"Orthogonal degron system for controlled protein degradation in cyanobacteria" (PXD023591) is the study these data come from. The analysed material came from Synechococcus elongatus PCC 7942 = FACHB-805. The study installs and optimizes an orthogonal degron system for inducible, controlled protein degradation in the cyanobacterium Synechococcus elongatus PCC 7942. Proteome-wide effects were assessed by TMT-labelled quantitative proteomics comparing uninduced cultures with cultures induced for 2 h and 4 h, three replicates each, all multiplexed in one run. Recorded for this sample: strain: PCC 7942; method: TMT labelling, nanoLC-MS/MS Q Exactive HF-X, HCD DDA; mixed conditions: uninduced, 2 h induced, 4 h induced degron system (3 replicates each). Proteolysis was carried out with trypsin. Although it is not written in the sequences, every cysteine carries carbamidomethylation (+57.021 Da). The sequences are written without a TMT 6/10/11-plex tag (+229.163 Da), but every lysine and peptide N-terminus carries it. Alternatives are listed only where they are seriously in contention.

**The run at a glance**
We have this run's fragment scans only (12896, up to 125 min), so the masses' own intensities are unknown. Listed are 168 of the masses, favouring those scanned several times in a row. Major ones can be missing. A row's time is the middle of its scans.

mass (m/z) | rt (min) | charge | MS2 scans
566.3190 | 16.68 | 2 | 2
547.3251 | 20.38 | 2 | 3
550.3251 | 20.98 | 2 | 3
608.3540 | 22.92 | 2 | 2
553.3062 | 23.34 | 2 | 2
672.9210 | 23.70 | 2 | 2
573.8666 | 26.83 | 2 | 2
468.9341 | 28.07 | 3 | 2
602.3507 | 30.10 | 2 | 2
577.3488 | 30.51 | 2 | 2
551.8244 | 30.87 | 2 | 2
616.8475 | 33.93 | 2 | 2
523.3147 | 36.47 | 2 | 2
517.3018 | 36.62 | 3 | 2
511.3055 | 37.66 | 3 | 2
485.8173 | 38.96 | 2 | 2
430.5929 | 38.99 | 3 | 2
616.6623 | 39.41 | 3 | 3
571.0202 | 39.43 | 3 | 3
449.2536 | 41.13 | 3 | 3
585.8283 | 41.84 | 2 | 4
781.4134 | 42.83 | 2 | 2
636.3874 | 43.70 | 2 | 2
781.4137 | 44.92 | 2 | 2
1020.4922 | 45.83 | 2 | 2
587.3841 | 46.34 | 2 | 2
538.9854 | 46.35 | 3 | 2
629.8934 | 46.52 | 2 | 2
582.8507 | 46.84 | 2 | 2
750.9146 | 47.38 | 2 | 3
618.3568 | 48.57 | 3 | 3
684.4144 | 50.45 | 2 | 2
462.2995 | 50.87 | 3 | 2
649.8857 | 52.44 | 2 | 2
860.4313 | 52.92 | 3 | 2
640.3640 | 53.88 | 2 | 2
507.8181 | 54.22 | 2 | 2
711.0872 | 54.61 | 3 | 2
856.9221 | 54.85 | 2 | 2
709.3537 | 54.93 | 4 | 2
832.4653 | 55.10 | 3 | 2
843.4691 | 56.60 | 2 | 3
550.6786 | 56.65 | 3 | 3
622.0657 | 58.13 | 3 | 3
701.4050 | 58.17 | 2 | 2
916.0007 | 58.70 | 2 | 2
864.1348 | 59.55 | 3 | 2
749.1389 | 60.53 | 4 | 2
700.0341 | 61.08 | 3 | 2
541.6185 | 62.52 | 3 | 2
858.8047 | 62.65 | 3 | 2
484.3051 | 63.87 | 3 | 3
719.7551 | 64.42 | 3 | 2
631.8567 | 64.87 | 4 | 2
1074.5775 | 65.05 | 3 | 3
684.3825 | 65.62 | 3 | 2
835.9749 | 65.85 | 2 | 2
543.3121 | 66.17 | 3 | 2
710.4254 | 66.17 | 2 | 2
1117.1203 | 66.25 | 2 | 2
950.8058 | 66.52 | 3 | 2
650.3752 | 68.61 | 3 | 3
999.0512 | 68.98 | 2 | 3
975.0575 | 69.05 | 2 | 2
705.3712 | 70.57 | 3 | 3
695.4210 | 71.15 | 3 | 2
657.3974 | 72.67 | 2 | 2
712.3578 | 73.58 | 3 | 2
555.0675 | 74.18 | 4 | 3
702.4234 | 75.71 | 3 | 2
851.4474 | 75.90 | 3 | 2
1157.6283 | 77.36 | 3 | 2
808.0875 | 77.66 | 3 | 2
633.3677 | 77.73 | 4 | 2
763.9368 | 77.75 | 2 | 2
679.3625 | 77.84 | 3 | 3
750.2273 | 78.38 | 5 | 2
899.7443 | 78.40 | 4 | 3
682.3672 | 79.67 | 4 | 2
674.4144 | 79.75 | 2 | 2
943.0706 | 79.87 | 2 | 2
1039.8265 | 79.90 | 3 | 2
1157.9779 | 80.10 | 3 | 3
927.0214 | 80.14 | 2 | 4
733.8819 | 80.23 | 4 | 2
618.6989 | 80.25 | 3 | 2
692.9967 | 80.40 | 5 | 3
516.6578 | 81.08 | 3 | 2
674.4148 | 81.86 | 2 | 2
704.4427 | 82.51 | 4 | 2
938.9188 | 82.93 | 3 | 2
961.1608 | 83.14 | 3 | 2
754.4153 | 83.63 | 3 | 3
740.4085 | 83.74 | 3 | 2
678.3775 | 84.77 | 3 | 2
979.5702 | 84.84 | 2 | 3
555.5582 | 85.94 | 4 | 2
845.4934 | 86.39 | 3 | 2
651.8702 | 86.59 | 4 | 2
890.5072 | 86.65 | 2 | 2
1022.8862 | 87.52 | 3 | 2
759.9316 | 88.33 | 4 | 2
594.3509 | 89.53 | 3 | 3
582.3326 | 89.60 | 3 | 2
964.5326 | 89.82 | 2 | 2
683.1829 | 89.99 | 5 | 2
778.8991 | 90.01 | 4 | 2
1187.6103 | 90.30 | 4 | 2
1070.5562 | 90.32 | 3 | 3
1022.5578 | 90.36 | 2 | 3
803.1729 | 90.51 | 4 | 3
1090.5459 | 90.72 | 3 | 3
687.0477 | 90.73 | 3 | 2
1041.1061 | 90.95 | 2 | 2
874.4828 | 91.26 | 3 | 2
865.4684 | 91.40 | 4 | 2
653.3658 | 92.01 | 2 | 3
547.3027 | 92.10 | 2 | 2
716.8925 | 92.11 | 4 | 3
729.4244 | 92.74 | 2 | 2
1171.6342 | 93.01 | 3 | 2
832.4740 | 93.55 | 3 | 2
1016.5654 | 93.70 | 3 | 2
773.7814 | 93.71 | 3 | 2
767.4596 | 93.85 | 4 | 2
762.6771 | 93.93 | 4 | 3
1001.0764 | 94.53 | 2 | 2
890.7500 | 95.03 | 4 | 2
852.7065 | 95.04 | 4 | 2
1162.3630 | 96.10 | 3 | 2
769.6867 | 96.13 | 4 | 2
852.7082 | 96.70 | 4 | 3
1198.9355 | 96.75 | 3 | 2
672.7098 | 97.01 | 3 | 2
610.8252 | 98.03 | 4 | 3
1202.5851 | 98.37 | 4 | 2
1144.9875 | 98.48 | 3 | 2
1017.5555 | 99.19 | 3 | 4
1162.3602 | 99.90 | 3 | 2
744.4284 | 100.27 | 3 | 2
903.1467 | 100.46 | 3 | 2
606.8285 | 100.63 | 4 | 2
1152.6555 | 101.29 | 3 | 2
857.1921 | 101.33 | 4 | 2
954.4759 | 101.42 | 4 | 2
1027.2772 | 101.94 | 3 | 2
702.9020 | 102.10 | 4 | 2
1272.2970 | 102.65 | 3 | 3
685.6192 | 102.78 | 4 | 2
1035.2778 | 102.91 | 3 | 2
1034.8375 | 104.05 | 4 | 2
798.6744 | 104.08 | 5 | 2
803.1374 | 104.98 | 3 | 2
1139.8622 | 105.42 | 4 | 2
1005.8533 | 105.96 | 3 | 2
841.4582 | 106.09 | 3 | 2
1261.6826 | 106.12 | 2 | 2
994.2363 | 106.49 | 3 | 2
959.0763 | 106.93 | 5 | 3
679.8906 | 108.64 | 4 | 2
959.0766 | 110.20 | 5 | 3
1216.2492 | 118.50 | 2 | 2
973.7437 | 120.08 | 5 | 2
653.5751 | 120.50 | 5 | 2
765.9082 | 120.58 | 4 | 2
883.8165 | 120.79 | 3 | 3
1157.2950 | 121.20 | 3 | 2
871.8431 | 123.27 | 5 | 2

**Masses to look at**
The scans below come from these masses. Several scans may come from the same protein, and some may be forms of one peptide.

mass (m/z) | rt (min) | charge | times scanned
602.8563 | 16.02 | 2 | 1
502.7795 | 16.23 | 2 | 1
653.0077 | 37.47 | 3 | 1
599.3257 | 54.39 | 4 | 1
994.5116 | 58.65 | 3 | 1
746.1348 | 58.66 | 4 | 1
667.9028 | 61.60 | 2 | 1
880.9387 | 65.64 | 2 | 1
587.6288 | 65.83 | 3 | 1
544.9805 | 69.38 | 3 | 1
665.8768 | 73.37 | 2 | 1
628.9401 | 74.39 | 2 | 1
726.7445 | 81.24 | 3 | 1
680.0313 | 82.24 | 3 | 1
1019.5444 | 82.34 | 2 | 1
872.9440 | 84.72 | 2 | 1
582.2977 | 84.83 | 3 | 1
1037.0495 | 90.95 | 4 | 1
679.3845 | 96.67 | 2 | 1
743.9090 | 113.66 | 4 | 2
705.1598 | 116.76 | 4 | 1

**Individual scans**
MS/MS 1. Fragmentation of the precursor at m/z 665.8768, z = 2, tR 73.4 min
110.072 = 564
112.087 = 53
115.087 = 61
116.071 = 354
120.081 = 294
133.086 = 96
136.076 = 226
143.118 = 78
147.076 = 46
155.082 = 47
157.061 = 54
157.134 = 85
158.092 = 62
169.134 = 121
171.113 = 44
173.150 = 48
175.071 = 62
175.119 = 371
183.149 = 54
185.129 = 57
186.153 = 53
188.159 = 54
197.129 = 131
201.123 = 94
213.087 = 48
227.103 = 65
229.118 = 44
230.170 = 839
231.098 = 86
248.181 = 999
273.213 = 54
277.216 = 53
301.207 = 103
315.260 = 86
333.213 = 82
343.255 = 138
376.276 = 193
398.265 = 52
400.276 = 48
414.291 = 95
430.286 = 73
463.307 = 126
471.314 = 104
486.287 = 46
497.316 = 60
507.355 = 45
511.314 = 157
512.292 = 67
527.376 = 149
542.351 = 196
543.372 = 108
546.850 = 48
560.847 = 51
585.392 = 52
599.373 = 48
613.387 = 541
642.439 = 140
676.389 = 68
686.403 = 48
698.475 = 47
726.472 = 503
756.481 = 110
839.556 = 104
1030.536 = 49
Matches:
1. LQAALLSSSDP	confident, 99%
Source protein: DUF2231 domain-containing protein (Synpcc7942_0199, Q31RT8)
Ion assignments: 116.071 [y1] | 213.087 [y2-H2O] | 230.170 [whole tag] | 231.098 [y2] | 315.260 [a1] | 343.255 [b1] | 471.314 [b2] | 542.351 [b3] | 585.392 [a4] | 613.387 [b4] | 698.475 [a5] | 726.472 [b5] | 839.556 [b6]
Probable co-eluting peptide: GQALSASADIDYLSK [z=3] - 376.276 [y1] | 463.307 [y2] | 486.287 [b3] | 599.373 [b4] | 686.403 [b5] | 1030.536 [b9]

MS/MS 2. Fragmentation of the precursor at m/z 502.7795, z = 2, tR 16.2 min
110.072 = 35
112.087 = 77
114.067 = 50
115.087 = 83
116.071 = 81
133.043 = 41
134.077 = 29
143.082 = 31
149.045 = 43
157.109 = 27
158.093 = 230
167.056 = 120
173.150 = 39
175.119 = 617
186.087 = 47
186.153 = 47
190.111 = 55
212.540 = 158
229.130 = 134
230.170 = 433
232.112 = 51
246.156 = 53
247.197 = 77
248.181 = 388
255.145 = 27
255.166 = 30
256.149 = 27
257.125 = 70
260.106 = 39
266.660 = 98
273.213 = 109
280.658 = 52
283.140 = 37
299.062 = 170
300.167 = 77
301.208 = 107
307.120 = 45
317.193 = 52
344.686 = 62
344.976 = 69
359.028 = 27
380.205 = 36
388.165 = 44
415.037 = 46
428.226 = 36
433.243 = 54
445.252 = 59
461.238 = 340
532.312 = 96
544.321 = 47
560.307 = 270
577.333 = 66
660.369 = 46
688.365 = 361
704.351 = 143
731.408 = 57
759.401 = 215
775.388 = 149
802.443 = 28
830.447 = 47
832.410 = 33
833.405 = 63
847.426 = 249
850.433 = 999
Matches:
1. ACVQAAR	confident, 99%
Source protein: YjgF-like protein (Synpcc7942_0972, Q31PL7)
Ion assignments: 112.087 [imm. R-NH3] | 115.087 [internal-AA-CO] | 133.043 [imm. C(cam)] | 143.082 [internal-AA] | 157.109 [y1-H2O] | 158.093 [y1-NH3] | 175.119 [y1] | 229.130 [y2-NH3] | 230.170 [whole tag] | 232.112 [internal-CV-CO] | 246.156 [y2] | 260.106 [internal-CV] | 273.213 [a1] | 300.167 [y3-NH3] | 301.208 [b1] | 317.193 [y3] | 388.165 [internal-CVQ] | 428.226 [y4-NH3] | 433.243 [a2] | 445.252 [y4] | 461.238 [b2] | 532.312 [a3] | 544.321 [y5] | 560.307 [b3] | 660.369 [a4] | 688.365 [b4] | 704.351 [y6] | 731.408 [a5] | 759.401 [b5] | 802.443 [a6] | 830.447 [b6]

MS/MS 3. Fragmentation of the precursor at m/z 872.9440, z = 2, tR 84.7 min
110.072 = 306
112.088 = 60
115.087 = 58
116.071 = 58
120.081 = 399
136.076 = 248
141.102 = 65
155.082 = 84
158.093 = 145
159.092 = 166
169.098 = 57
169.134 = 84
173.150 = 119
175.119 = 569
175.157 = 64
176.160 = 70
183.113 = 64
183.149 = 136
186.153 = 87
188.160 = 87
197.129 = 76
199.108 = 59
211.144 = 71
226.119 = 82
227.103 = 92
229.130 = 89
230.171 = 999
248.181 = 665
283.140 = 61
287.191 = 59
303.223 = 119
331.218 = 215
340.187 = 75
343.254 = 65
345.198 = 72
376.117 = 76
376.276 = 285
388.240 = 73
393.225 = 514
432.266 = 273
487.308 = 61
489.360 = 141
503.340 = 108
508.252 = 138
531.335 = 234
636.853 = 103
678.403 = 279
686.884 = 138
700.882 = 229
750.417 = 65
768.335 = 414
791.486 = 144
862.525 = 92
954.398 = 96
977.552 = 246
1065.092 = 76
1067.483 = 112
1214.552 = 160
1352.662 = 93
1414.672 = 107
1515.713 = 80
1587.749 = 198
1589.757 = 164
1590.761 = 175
Matches:
1. TTVFLADMEDFAR	confident, 99%
Source protein: YjgF-like protein (Synpcc7942_0972, Q31PL7)
Ion assignments: 112.088 [imm. R-NH3] | 120.081 [imm. F] | 158.093 [y1-NH3] | 175.119 [y1] | 229.130 [y2-NH3] | 230.171 [whole tag] | 303.223 [a1] | 331.218 [b1] | 376.117 [internal-DME] | 393.225 [y3] | 432.266 [b2] | 503.340 [a3] | 508.252 [y4] | 531.335 [b3] | 678.403 [b4] | 768.335 [y6] | 791.486 [b5] | 862.525 [b6] | 954.398 [y8] | 977.552 [b7] | 1067.483 [y9] | 1214.552 [y10] | 1352.662 [b10] | 1414.672 [y12]

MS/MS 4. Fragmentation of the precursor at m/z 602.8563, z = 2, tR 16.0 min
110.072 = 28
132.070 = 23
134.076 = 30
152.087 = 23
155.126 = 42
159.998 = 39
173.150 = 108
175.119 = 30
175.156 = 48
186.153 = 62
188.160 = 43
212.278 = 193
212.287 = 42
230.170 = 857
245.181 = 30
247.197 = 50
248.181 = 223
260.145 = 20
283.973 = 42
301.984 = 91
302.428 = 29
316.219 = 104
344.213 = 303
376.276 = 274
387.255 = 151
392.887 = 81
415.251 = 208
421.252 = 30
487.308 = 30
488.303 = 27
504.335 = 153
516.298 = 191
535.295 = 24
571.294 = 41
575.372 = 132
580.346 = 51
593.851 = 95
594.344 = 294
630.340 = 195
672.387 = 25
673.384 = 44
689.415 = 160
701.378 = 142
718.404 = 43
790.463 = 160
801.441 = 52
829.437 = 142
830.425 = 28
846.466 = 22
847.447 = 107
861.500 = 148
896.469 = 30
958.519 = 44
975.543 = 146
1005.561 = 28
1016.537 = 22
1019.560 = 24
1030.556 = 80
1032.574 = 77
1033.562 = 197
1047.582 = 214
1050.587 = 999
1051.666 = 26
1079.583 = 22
Matches:
1. NATNAQK	confident, 99%
Source protein: S-methyl-5'-thioadenosine phosphorylase (mtnP, Q31PR6)
Ion assignments: 230.170 [whole tag] | 316.219 [a1] | 344.213 [b1] | 376.276 [y1] | 387.255 [a2] | 415.251 [b2] | 487.308 [y2-NH3] | 488.303 [a3] | 504.335 [y2] | 516.298 [b3] | 575.372 [y3] | 593.851 [p-H2O 2+] | 594.344 [p-NH3 2+] | 630.340 [b4] | 672.387 [y4-NH3] | 673.384 [a5] | 689.415 [y4] | 701.378 [b5] | 790.463 [y5] | 801.441 [a6] | 829.437 [b6] | 861.500 [y6]

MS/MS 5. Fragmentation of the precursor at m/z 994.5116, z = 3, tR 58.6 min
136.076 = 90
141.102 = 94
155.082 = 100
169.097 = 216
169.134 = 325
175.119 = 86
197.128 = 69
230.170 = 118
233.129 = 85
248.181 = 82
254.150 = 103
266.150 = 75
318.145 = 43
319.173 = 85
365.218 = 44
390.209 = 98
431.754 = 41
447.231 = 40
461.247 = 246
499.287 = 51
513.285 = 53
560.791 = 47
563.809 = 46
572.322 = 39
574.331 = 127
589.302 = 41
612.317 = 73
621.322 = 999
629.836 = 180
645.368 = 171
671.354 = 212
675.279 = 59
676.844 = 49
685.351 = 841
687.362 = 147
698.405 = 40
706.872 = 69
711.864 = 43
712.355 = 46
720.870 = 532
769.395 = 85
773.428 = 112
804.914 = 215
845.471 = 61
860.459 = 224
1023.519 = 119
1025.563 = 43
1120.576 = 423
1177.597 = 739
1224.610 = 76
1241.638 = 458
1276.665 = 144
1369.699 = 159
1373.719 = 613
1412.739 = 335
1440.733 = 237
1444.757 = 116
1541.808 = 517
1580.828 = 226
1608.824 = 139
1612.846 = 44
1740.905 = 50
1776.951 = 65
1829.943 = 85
Matches:
1. TREVFYTDQAPAPVGPYSQAIAASGR	confident, 99%
Source protein: YjgF-like protein (Synpcc7942_0972, Q31PL7)
Ion assignments: 136.076 [imm. Y] | 141.102 [internal-AP-CO] | 155.082 [internal-GP] | 169.097 [internal-AP] | 169.134 [internal-PV-CO] | 175.119 [y1] | 197.128 [internal-PV] | 230.170 [whole tag] | 254.150 [internal-PVG] | 266.150 [internal-PAP] | 318.145 [internal-GPY] | 319.173 [y3] | 365.218 [internal-PAPV] | 390.209 [y4] | 431.754 [b5 2+] | 461.247 [y5] | 513.285 [b6 2+] | 560.791 [y11 2+] | 563.809 [b7 2+] | 574.331 [y6] | 589.302 [y12 2+] | 612.317 [b8-H2O 2+] | 621.322 [b8 2+] | 629.836 [y13-H2O 2+] | 645.368 [y7] | 676.844 [b9-NH3 2+] | 685.351 [b9 2+] | 687.362 [y14 2+] | 698.405 [b4-NH3] | 711.864 [b10-H2O 2+] | 712.355 [b10-NH3 2+] | 720.870 [b10 2+] | 769.395 [b11 2+] | 773.428 [y8] | 804.914 [b12 2+] | 845.471 [b5-NH3] | 860.459 [y9] | 1023.519 [y10] | 1025.563 [b6] | 1120.576 [y11] | 1177.597 [y12] | 1224.610 [b8-NH3] | 1241.638 [b8] | 1276.665 [y13] | 1369.699 [b9] | 1373.719 [y14] | 1412.739 [a10] | 1440.733 [b10] | 1444.757 [y15] | 1541.808 [y16] | 1580.828 [a12] | 1608.824 [b12] | 1612.846 [y17] | 1740.905 [y18]

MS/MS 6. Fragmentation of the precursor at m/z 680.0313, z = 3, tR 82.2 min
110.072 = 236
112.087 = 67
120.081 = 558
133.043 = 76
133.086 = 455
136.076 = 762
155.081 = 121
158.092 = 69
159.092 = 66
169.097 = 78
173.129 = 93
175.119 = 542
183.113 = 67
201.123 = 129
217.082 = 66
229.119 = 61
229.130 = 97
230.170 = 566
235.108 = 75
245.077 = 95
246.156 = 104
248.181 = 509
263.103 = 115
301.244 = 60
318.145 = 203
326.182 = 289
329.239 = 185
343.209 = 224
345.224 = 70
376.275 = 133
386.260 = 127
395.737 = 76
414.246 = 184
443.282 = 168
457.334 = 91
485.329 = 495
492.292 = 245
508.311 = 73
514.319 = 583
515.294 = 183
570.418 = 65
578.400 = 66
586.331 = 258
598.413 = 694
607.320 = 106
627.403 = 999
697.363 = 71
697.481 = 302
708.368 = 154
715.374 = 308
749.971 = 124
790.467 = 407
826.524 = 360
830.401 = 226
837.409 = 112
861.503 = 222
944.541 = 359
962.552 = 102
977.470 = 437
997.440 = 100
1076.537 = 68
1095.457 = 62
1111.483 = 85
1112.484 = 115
Matches:
1. VNAIYATVFDEATAPAR	confident, 99%
Source protein: YjgF-like protein (Synpcc7942_0972, Q31PL7)
Ion assignments: 112.087 [imm. R-NH3] | 120.081 [imm. F] | 136.076 [imm. Y] | 158.092 [y1-NH3] | 169.097 [internal-AP] | 173.129 [internal-TV-CO] | 175.119 [y1] | 183.113 [internal-TV-H2O] | 201.123 [internal-TV] | 217.082 [internal-DE-CO] | 229.130 [y2-NH3] | 230.170 [whole tag] | 235.108 [internal-YA] | 245.077 [internal-DE] | 246.156 [y2] | 263.103 [internal-FD] | 301.244 [a1] | 326.182 [y3-NH3] | 329.239 [b1] | 343.209 [y3] | 414.246 [y4] | 443.282 [b2] | 514.319 [b3] | 515.294 [y5] | 586.331 [y6] | 627.403 [b4] | 697.363 [y7-H2O] | 715.374 [y7] | 790.467 [b5] | 830.401 [y8] | 861.503 [b6] | 944.541 [b7-H2O] | 962.552 [b7] | 977.470 [y9] | 1076.537 [y10]

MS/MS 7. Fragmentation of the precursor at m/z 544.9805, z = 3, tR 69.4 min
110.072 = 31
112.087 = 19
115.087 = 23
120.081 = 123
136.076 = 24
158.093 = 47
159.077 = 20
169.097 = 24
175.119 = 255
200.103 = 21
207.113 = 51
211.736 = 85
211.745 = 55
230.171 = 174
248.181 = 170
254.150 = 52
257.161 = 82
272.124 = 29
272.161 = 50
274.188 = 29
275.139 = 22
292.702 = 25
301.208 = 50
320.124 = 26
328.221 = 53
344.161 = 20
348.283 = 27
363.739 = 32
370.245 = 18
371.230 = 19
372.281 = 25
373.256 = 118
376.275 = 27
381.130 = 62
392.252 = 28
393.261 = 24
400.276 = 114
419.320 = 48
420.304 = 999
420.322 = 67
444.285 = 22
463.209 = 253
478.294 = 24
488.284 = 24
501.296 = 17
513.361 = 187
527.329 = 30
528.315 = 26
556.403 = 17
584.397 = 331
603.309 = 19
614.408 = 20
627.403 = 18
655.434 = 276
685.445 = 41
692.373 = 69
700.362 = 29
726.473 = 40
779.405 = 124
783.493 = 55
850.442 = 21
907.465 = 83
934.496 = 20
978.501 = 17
Matches:
1. AVLAAAGASFGDVVR	confident, 99%
Source protein: YjgF-like protein (Synpcc7942_0972, Q31PL7)
Ion assignments: 112.087 [imm. R-NH3] | 120.081 [imm. F] | 158.093 [y1-NH3] | 159.077 [internal-AS] | 175.119 [y1] | 200.103 [internal-AAG] | 230.171 [whole tag] | 257.161 [y2-NH3] | 272.124 [internal-GDV] | 274.188 [y2] | 301.208 [b1] | 320.124 [internal-FGD] | 372.281 [a2] | 373.256 [y3] | 400.276 [b2] | 488.284 [y4] | 513.361 [b3] | 556.403 [a4] | 584.397 [b4] | 655.434 [b5] | 692.373 [y6] | 726.473 [b6] | 779.405 [y7] | 783.493 [b7] | 850.442 [y8] | 907.465 [y9] | 978.501 [y10]

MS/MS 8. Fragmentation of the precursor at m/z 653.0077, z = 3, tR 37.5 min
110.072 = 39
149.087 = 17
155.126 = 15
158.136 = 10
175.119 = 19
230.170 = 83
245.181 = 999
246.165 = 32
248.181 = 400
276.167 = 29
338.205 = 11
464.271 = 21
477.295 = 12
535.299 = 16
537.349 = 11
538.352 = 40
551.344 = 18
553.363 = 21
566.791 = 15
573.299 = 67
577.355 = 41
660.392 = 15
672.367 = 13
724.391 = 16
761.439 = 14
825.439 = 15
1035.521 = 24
Matches:
1. YALM(ox)TPPEHVPAETR	fairly confident, 90%
Source protein: S-methyl-5'-thioadenosine phosphorylase (mtnP, Q31PR6)
Ion assignments: 110.072 [imm. H] | 175.119 [y1] | 230.170 [whole tag] | 276.167 [y2] | 464.271 [b2] | 566.791 [y10 2+] | 573.299 [y5] | 577.355 [b3] | 660.392 [b4-CH4SO] | 672.367 [y6] | 724.391 [b4] | 761.439 [b5-CH4SO] | 825.439 [b5] | 1035.521 [y9]

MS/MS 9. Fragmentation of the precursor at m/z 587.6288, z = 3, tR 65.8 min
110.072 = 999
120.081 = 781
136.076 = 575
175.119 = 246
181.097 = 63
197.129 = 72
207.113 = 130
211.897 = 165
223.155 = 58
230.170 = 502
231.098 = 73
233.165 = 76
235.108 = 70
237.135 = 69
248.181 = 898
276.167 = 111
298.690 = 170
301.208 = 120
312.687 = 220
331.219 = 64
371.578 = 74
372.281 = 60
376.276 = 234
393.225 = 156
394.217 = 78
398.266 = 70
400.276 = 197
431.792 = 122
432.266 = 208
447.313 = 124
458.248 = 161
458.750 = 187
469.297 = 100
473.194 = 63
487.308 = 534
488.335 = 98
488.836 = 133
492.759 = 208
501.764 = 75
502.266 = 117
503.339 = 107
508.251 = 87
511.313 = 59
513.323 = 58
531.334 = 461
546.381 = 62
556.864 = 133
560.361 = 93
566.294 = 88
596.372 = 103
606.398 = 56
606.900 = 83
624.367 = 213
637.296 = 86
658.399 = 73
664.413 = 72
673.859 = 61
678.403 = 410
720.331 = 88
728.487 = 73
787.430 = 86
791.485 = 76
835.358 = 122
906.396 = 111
Compared with scan 3, this peptide measures about 15.99 Da heavier. The peaks in common include that scan's b1, b2, b3, b4, b5, y1, y3 and y4.
Matches:
1. TTVFLADM(ox)EDFAR	confident, 99%
Source protein: YjgF-like protein (Synpcc7942_0972, Q31PL7)
Ion assignments: 120.081 [imm. F] | 175.119 [y1] | 230.170 [whole tag] | 331.219 [b1] | 393.225 [y3] | 432.266 [b2] | 503.339 [a3] | 508.251 [y4] | 513.323 [b3-H2O] | 531.334 [b3] | 566.294 [p-CH4SO 3+] | 637.296 [y5] | 678.403 [b4] | 720.331 [y6-CH4SO] | 791.485 [b5] | 835.358 [y7-CH4SO] | 906.396 [y8-CH4SO]

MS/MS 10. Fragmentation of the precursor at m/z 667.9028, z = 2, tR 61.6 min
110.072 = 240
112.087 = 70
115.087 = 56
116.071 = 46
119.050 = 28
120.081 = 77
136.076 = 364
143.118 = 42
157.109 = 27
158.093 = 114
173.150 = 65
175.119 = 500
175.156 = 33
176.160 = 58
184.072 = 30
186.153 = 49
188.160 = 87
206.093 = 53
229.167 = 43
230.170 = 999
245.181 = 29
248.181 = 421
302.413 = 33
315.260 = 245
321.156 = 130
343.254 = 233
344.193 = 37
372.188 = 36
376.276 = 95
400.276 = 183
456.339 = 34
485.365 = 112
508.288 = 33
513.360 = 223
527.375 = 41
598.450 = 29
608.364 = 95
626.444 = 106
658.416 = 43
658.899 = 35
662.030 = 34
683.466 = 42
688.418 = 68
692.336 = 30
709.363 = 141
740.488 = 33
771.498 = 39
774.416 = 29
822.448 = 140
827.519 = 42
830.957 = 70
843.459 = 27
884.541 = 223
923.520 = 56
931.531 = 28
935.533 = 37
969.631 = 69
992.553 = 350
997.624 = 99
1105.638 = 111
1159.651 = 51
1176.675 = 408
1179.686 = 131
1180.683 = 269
Matches:
1. IGIIGGSGLYR	confident, 99%
Source protein: S-methyl-5'-thioadenosine phosphorylase (mtnP, Q31PR6)
Ion assignments: 112.087 [imm. R-NH3] | 136.076 [imm. Y] | 157.109 [y1-H2O] | 158.093 [y1-NH3] | 175.119 [y1] | 230.170 [whole tag] | 315.260 [a1] | 321.156 [y2-NH3] | 343.254 [b1] | 400.276 [b2] | 485.365 [a3] | 508.288 [y4] | 513.360 [b3] | 598.450 [a4] | 626.444 [b4] | 658.899 [p-H2O 2+] | 683.466 [b5] | 692.336 [y7-NH3] | 709.363 [y7] | 740.488 [b6] | 822.448 [y8] | 827.519 [b7] | 884.541 [b8] | 935.533 [y9] | 969.631 [a9] | 992.553 [y10] | 997.624 [b9]
Probable co-eluting peptide: ILAMICVERPSQK [z=3] - 376.276 [y1] | 456.339 [b2] | 527.375 [b3] | 658.416 [b4] | 688.418 [y4] | 771.498 [b5] | 931.531 [b6]

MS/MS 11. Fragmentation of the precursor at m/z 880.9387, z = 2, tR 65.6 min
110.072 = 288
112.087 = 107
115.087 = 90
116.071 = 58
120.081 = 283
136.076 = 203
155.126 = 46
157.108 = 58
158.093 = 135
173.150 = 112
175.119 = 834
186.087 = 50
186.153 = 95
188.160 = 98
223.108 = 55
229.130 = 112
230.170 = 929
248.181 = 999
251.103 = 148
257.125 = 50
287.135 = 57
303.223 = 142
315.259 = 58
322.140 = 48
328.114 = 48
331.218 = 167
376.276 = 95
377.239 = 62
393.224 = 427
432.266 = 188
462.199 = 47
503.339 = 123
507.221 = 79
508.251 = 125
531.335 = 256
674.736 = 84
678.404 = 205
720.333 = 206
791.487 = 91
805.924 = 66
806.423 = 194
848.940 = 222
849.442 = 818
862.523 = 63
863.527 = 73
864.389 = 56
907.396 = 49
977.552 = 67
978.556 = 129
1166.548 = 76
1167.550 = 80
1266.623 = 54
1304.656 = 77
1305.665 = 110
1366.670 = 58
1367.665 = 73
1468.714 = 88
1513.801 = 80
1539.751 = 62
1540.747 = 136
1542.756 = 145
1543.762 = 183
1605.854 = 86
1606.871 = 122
Same neutral mass as scan 9, at another charge and at about the same time. Shared peaks include scan 9's b1, b2, b3, b4, b5, y1, y3 and y4.
Matches:
1. TTVFLADM(ox)EDFAR	confident, 99%
Source protein: YjgF-like protein (Synpcc7942_0972, Q31PL7)
Ion assignments: 112.087 [imm. R-NH3] | 120.081 [imm. F] | 157.108 [y1-H2O] | 158.093 [y1-NH3] | 175.119 [y1] | 229.130 [y2-NH3] | 230.170 [whole tag] | 303.223 [a1] | 331.218 [b1] | 393.224 [y3] | 432.266 [b2] | 503.339 [a3] | 508.251 [y4] | 531.335 [b3] | 678.404 [b4] | 720.333 [y6-CH4SO] | 791.487 [b5] | 848.940 [p-CH4SO 2+] | 862.523 [b6] | 977.552 [b7] | 1166.548 [y10-CH4SO] | 1167.550 [y10-CH4SO isotope] | 1304.656 [b10-CH4SO] | 1305.665 [b10-CH4SO isotope] | 1366.670 [y12-CH4SO] | 1367.665 [y12-CH4SO isotope]

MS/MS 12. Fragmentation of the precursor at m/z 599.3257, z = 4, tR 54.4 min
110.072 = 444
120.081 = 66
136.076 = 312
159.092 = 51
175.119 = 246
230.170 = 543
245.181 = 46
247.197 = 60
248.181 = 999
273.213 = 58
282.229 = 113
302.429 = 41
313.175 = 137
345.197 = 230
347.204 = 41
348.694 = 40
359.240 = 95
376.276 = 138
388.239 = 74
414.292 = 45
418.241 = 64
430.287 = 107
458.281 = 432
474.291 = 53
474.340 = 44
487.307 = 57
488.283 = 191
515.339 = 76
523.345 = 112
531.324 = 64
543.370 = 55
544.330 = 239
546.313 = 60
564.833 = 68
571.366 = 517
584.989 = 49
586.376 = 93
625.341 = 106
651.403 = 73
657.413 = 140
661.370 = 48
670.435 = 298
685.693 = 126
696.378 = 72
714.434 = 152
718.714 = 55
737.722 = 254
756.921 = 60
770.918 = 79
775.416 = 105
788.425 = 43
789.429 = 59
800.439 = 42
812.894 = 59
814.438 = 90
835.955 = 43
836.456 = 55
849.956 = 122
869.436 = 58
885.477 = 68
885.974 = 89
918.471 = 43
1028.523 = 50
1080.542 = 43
Matches:
1. SAVGLLSDRWPESAAHEALR	confident, 99%
Source protein: S-methyl-5'-thioadenosine phosphorylase (mtnP, Q31PR6)
Ion assignments: 110.072 [imm. H] | 159.092 [imm. W] | 175.119 [y1] | 230.170 [whole tag] | 313.175 [y5 2+] | 348.694 [y6 2+] | 359.240 [y3] | 388.239 [b2] | 487.307 [b3] | 488.283 [y4] | 544.330 [b4] | 564.833 [b9 2+] | 625.341 [y5] | 657.413 [b5] | 696.378 [y6] | 770.918 [b12 2+] | 812.894 [y14 2+] | 814.438 [b13 2+] | 849.956 [b14 2+] | 869.436 [y15 2+] | 885.477 [b15 2+] | 885.974 [b15 2+ isotope] | 1080.542 [y10]
Probable co-eluting peptide: ALTAQYEQELAATR [z=3] - 347.204 [y3] | 414.292 [b2] | 418.241 [y4] | 515.339 [b3] | 531.324 [y5] | 586.376 [b4] | 714.434 [b5] | 788.425 [y7]

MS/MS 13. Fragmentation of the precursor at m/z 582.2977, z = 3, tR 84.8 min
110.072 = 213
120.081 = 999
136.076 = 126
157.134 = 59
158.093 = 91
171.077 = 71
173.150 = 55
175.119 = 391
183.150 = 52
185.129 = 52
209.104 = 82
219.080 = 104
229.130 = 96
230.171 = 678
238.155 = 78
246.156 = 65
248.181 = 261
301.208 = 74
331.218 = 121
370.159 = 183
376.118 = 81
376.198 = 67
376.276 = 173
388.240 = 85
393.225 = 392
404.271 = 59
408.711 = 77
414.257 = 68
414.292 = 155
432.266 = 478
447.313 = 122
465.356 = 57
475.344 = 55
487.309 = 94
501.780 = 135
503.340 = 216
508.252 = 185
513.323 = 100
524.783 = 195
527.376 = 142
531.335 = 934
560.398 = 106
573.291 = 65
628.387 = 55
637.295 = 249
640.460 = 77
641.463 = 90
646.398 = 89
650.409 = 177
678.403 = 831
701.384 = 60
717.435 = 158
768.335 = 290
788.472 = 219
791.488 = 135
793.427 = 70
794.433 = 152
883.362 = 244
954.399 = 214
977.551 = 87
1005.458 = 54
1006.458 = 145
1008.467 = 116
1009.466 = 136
Same neutral mass as scan 3, at another charge and at about the same time. The peaks in common include scan 3's b4, b5, b7, y1, y3, y4, y6 and y8.
Matches:
1. TTVFLADMEDFAR	confident, 99%
Source protein: YjgF-like protein (Synpcc7942_0972, Q31PL7)
Ion assignments: 120.081 [imm. F] | 157.134 [internal-LA-CO] | 158.093 [y1-NH3] | 175.119 [y1] | 185.129 [internal-LA] | 229.130 [y2-NH3] | 230.171 [whole tag] | 246.156 [y2] | 331.218 [b1] | 376.118 [internal-DME] | 376.198 [y3-NH3] | 393.225 [y3] | 404.271 [a2] | 414.257 [b2-H2O] | 432.266 [b2] | 503.340 [a3] | 508.252 [y4] | 513.323 [b3-H2O] | 531.335 [b3] | 637.295 [y5] | 650.409 [a4] | 678.403 [b4] | 768.335 [y6] | 791.488 [b5] | 883.362 [y7] | 954.399 [y8] | 977.551 [b7]

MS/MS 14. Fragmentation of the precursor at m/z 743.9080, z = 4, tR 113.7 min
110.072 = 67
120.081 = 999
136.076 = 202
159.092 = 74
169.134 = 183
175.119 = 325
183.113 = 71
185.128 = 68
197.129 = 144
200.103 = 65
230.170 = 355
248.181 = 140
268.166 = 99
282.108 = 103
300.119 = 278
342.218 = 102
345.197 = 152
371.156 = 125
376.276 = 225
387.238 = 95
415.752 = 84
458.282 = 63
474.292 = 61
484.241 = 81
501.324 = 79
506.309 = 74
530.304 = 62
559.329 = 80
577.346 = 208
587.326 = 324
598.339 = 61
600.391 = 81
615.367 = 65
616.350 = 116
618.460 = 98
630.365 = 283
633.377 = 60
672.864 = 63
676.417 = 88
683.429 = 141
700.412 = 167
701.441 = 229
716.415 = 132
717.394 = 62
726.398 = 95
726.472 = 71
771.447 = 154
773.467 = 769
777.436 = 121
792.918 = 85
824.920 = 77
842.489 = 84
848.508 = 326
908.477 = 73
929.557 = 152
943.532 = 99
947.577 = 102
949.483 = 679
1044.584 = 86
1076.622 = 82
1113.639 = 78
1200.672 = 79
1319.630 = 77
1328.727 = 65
Matches:
1. VETAFGDPSDALIVGNLDGVPVAFLAR	confident, 99%
Source protein: S-methyl-5'-thioadenosine phosphorylase (mtnP, Q31PR6)
Ion assignments: 120.081 [imm. F] | 169.134 [internal-VP-CO] | 175.119 [y1] | 185.128 [internal-AL] | 197.129 [internal-VP] | 230.170 [whole tag] | 268.166 [internal-PVA] | 282.108 [internal-DPS-H2O] | 300.119 [internal-DPS] | 342.218 [y3-NH3] | 371.156 [internal-PSDA] | 387.238 [y7 2+] | 458.282 [b2] | 484.241 [internal-PSDAL] | 506.309 [y4] | 559.329 [b3] | 577.346 [y5] | 630.365 [b4] | 676.417 [y6] | 773.467 [y7] | 777.436 [b5] | 929.557 [y9] | 949.483 [b7] | 1044.584 [y10] | 1319.630 [b11] | 1328.727 [y13]

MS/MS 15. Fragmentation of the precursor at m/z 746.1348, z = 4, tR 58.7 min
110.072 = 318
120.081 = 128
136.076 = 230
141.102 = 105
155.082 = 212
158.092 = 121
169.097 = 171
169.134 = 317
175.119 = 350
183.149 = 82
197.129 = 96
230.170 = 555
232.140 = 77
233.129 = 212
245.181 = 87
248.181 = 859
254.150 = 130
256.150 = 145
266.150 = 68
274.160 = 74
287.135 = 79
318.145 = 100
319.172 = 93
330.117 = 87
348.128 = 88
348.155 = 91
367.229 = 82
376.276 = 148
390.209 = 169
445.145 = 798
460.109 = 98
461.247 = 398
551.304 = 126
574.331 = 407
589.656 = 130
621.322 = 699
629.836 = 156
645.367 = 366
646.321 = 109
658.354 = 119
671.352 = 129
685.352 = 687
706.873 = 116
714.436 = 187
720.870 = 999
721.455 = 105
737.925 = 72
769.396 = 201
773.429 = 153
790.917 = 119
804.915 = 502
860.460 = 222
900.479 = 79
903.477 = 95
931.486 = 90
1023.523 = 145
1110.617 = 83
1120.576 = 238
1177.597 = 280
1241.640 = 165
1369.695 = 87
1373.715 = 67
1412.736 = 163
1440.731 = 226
The same neutral mass as scan 5, in a different charge state and at about the same time. The peaks in common include scan 5's y6, y7, y8, y9, y10, y11, y12 and y14.
Matches:
1. TREVFYTDQAPAPVGPYSQAIAASGR	confident, 99%
Source protein: YjgF-like protein (Synpcc7942_0972, Q31PL7)
Ion assignments: 120.081 [imm. F] | 136.076 [imm. Y] | 141.102 [internal-AP-CO] | 155.082 [internal-GP] | 158.092 [y1-NH3] | 169.097 [internal-AP] | 169.134 [internal-PV-CO] | 175.119 [y1] | 197.129 [internal-PV] | 230.170 [whole tag] | 232.140 [y2] | 254.150 [internal-PVG] | 266.150 [internal-PAP] | 287.135 [internal-SQA] | 318.145 [internal-GPY] | 319.172 [y3] | 348.155 [internal-PYS] | 390.209 [y4] | 461.247 [y5] | 574.331 [y6] | 621.322 [b8 2+] | 629.836 [y13-H2O 2+] | 645.367 [y7] | 685.352 [b9 2+] | 720.870 [b10 2+] | 769.396 [b11 2+] | 773.429 [y8] | 804.915 [b12 2+] | 860.460 [y9] | 931.486 [b15 2+] | 1023.523 [y10] | 1120.576 [y11] | 1177.597 [y12] | 1241.640 [b8] | 1369.695 [b9] | 1373.715 [y14] | 1412.736 [a10] | 1440.731 [b10]

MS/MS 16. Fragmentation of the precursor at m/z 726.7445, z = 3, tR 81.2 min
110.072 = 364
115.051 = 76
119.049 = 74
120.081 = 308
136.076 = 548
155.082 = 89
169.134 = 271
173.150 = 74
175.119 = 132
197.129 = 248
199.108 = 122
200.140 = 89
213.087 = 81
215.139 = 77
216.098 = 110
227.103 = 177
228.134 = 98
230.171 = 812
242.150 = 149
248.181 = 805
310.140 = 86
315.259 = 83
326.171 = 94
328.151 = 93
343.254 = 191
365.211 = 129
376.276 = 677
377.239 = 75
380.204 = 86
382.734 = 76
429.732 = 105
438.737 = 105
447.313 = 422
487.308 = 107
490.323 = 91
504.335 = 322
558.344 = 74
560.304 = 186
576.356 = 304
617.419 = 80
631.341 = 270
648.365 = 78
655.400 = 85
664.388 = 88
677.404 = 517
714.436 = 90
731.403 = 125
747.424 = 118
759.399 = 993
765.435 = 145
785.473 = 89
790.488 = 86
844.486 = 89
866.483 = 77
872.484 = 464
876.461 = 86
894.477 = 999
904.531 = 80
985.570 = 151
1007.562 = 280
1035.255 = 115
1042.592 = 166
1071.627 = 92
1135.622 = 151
Matches:
1. SWGAQIIGMTNLTEAK	fairly confident, 90%
Source protein: S-methyl-5'-thioadenosine phosphorylase (mtnP, Q31PR6)
Ion assignments: 230.171 [whole tag] | 376.276 [y1] | 447.313 [y2] | 558.344 [y3-H2O] | 560.304 [b3] | 576.356 [y3] | 631.341 [b4] | 677.404 [y4] | 731.403 [a5] | 759.399 [b5] | 765.435 [y12-H2O 2+] | 790.488 [y5] | 844.486 [a6] | 872.484 [b6] | 904.531 [y6] | 985.570 [b7] | 1042.592 [b8]

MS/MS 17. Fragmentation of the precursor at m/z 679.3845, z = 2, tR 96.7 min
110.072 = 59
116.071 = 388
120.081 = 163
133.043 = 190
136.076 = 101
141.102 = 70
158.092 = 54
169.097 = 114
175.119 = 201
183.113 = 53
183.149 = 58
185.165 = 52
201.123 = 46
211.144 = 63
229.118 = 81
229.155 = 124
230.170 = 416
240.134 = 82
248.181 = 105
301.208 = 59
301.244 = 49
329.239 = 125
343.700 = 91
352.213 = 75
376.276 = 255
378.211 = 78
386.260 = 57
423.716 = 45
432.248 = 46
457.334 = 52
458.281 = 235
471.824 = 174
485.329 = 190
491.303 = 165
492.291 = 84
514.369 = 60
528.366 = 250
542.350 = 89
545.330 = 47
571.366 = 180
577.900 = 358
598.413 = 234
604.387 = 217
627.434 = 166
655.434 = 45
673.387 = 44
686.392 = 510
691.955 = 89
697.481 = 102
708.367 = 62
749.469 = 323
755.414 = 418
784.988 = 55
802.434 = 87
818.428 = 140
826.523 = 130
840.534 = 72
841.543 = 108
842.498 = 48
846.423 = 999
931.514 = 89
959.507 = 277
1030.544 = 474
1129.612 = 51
Matches:
1. VEIDCIAVLP	confident, 99%
Source protein: YjgF-like protein (Synpcc7942_0972, Q31PL7)
Ion assignments: 116.071 [y1] | 133.043 [imm. C(cam)] | 211.144 [y2-H2O] | 229.155 [y2] | 230.170 [whole tag] | 301.244 [a1] | 329.239 [b1] | 458.281 [b2] | 571.366 [b3] | 686.392 [b4] | 818.428 [a5] | 846.423 [b5] | 931.514 [a6] | 959.507 [b6] | 1030.544 [b7] | 1129.612 [b8]
Probable co-eluting peptide: ALAGIGEPAALPLLLSAAR [z=3] - 175.119 [y1] | 485.329 [b3] | 542.350 [b4] | 655.434 [b5] | 840.534 [y8]

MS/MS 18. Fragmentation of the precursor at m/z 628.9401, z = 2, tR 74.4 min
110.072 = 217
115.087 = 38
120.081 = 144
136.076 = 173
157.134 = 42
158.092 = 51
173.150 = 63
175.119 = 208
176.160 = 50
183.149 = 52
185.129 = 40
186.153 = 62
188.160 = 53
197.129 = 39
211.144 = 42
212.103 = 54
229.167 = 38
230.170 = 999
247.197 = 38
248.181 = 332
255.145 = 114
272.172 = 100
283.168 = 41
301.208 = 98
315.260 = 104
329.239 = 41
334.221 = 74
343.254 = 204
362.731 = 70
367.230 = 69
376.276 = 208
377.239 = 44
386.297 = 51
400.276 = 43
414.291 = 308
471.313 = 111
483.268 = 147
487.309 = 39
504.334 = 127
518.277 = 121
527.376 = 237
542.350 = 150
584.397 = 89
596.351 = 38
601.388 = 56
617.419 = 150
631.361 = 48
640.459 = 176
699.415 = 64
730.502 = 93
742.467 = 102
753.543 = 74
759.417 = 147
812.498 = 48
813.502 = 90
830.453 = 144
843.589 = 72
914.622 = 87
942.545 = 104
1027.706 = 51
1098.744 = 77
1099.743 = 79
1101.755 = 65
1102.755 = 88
Matches:
1. LALLLQK	confident, 99%
Source protein: S-methyl-5'-thioadenosine phosphorylase (mtnP, Q31PR6)
Ion assignments: 230.170 [whole tag] | 315.260 [a1] | 343.254 [b1] | 376.276 [y1] | 386.297 [a2] | 414.291 [b2] | 487.309 [y2-NH3] | 504.334 [y2] | 527.376 [b3] | 617.419 [y3] | 640.459 [b4] | 730.502 [y4] | 753.543 [b5] | 843.589 [y5] | 914.622 [y6]
Probable co-eluting peptide: SSNLQAIEIGGSLIPR [z=3] - 175.119 [y1] | 272.172 [y2] | 518.277 [b3] | 631.361 [b4] | 699.415 [y7] | 759.417 [b5] | 812.498 [y8] | 830.453 [b6]

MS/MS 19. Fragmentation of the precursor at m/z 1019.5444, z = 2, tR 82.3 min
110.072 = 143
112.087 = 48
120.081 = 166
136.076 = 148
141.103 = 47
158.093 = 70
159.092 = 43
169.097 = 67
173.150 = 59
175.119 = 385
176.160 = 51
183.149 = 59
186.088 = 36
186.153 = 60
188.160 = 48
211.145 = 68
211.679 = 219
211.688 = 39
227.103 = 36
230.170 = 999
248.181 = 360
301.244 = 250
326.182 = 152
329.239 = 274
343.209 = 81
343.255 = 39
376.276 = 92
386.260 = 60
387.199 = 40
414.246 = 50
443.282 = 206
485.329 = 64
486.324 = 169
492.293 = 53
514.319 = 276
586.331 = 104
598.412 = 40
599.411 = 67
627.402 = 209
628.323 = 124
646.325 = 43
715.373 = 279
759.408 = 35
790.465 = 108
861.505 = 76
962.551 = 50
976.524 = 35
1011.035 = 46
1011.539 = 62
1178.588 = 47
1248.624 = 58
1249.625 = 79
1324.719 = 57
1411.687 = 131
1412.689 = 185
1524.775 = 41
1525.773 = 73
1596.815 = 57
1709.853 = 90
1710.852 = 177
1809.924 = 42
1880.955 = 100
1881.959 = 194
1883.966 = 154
Same neutral mass as scan 6, in a different charge state and at about the same time. Shared peaks include that scan's b5, b6, b7, y1, y3, y4, y6 and y7.
Matches:
1. VNAIYATVFDEATAPAR	confident, 99%
Source protein: YjgF-like protein (Synpcc7942_0972, Q31PL7)
Ion assignments: 112.087 [imm. R-NH3] | 120.081 [imm. F] | 136.076 [imm. Y] | 141.103 [internal-AP-CO] | 158.093 [y1-NH3] | 169.097 [internal-AP] | 175.119 [y1] | 186.088 [internal-NA] | 230.170 [whole tag] | 301.244 [a1] | 326.182 [y3-NH3] | 329.239 [b1] | 343.209 [y3] | 414.246 [y4] | 443.282 [b2] | 486.324 [a3] | 514.319 [b3] | 586.331 [y6] | 599.411 [a4] | 627.402 [b4] | 715.373 [y7] | 790.465 [b5] | 861.505 [b6] | 962.551 [b7] | 1011.035 [p-NH3 2+] | 1011.539 [p-NH3 2+ isotope] | 1248.624 [y12] | 1249.625 [y12 isotope] | 1411.687 [y13] | 1412.689 [y13 isotope] | 1524.775 [y14] | 1525.773 [y14 isotope] | 1709.853 [y16] | 1710.852 [y16 isotope]

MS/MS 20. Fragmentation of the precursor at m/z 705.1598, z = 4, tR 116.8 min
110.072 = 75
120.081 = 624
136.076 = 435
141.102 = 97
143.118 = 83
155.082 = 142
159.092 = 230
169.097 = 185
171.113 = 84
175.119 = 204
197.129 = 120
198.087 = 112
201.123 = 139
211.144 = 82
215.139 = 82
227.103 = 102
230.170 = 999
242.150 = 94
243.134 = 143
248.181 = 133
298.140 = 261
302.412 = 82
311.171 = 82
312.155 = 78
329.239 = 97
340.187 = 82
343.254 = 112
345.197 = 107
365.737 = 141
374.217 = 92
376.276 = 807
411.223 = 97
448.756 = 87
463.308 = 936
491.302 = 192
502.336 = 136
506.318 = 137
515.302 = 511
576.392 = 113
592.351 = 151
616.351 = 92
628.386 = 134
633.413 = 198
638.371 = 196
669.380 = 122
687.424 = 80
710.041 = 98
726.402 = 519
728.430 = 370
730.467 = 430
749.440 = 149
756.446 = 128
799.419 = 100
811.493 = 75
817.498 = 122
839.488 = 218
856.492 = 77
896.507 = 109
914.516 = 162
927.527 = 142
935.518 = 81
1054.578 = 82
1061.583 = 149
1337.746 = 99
Matches:
1. LYYGIQSVLTLPAELAQPELLTR	confident, 99%
Source protein: DUF2231 domain-containing protein (Synpcc7942_0199, Q31RT8)
Ion assignments: 136.076 [imm. Y] | 175.119 [y1] | 230.170 [whole tag] | 298.140 [internal-PAE] | 340.187 [internal-PEL] | 343.254 [b1] | 411.223 [internal-LPAE] | 502.336 [y4] | 506.318 [b2] | 669.380 [b3] | 726.402 [b4] | 728.430 [y6] | 811.493 [a5] | 839.488 [b5] | 856.492 [y7] | 927.527 [y8] | 1054.578 [b7] | 1337.746 [y12]

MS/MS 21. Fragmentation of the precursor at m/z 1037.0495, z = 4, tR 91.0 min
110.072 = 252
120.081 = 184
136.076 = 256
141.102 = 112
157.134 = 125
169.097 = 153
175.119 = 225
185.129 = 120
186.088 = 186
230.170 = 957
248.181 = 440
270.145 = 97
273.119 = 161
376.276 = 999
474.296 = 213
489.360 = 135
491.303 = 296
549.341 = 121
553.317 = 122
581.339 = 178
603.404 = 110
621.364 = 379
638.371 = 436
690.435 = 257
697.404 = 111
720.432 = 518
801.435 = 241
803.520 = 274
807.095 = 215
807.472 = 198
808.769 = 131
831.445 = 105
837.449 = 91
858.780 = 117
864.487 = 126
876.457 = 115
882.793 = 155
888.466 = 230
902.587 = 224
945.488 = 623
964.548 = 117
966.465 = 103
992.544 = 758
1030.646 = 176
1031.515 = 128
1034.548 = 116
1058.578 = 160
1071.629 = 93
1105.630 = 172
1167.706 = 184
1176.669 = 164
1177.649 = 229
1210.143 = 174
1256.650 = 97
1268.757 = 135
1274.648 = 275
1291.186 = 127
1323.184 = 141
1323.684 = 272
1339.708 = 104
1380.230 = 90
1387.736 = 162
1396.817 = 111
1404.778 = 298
Matches:
1. MLFVSGQIALDPATGTM(ox)VGGDDVEVQTHQVLSNLK	confident, 99%
Source protein: YjgF-like protein (Synpcc7942_0972, Q31PL7)
Ion assignments: 110.072 [imm. H] | 120.081 [imm. F] | 141.102 [internal-PA-CO] | 157.134 [internal-IA-CO] | 169.097 [internal-PA] | 185.129 [internal-IA] | 186.088 [internal-GQ] | 230.170 [whole tag] | 270.145 [internal-PAT] | 273.119 [internal-SGQ] | 376.276 [y1] | 474.296 [b2] | 489.360 [y2] | 603.404 [y3] | 621.364 [b3] | 690.435 [y4] | 720.432 [b4] | 803.520 [y5] | 807.472 [b5] | 864.487 [b6] | 902.587 [y6] | 964.548 [a7] | 992.544 [b7] | 1030.646 [y7] | 1034.548 [y17 2+] | 1105.630 [b8] | 1167.706 [y8] | 1176.669 [b9] | 1268.757 [y9] | 1396.817 [y10] | 1404.778 [b11]

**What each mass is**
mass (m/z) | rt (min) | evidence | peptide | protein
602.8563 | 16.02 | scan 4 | NATNAQK | mtnP
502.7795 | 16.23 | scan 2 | ACVQAAR | YjgF-like protein (Q31PL7)
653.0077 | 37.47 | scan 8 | YALM(ox)TPPEHVPAETR | mtnP
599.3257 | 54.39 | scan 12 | SAVGLLSDRWPESAAHEALR | mtnP
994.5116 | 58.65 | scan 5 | TREVFYTDQAPAPVGPYSQAIAASGR | YjgF-like protein (Q31PL7)
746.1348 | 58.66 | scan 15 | TREVFYTDQAPAPVGPYSQAIAASGR | YjgF-like protein (Q31PL7)
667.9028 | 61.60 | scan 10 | IGIIGGSGLYR | mtnP
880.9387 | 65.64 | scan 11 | TTVFLADM(ox)EDFAR | YjgF-like protein (Q31PL7)
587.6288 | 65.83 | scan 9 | TTVFLADM(ox)EDFAR | YjgF-like protein (Q31PL7)
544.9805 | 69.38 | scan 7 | AVLAAAGASFGDVVR | YjgF-like protein (Q31PL7)
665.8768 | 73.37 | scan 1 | LQAALLSSSDP | DUF2231 domain-containing protein (Q31RT8)
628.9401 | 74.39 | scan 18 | LALLLQK | mtnP
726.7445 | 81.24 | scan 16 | SWGAQIIGMTNLTEAK | mtnP
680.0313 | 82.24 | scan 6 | VNAIYATVFDEATAPAR | YjgF-like protein (Q31PL7)
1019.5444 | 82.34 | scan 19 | VNAIYATVFDEATAPAR | YjgF-like protein (Q31PL7)
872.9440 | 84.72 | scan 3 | TTVFLADMEDFAR | YjgF-like protein (Q31PL7)
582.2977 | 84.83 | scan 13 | TTVFLADMEDFAR | YjgF-like protein (Q31PL7)
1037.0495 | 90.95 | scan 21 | MLFVSGQIALDPATGTM(ox)VGGDDVEVQTHQVLSNLK | YjgF-like protein (Q31PL7)
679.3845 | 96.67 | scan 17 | VEIDCIAVLP | YjgF-like protein (Q31PL7)
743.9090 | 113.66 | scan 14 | VETAFGDPSDALIVGNLDGVPVAFLAR | mtnP
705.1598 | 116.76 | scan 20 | LYYGIQSVLTLPAELAQPELLTR | DUF2231 domain-containing protein (Q31RT8)

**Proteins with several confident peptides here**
- Scans 1 and 20: 2 peptides of DUF2231 domain-containing protein (Synpcc7942_0199, Q31RT8). These scans cover residues 237-259 and 298-308 of its 308 residues.
- Scans 2, 3, 5, 6, 7, 9, 11, 13, 15, 17, 19 and 21: 7 peptides of YjgF-like protein (Synpcc7942_0972, Q31PL7). These scans cover residues 2-114 and 121-130 of its 130 residues.
- Scans 4, 8, 10, 12, 14, 16 and 18: 7 peptides of S-methyl-5'-thioadenosine phosphorylase (mtnP, Q31PR6). These scans cover residues 6-16, 28-54, 180-195, 235-241, 245-279 and 282-288 of its 291 residues.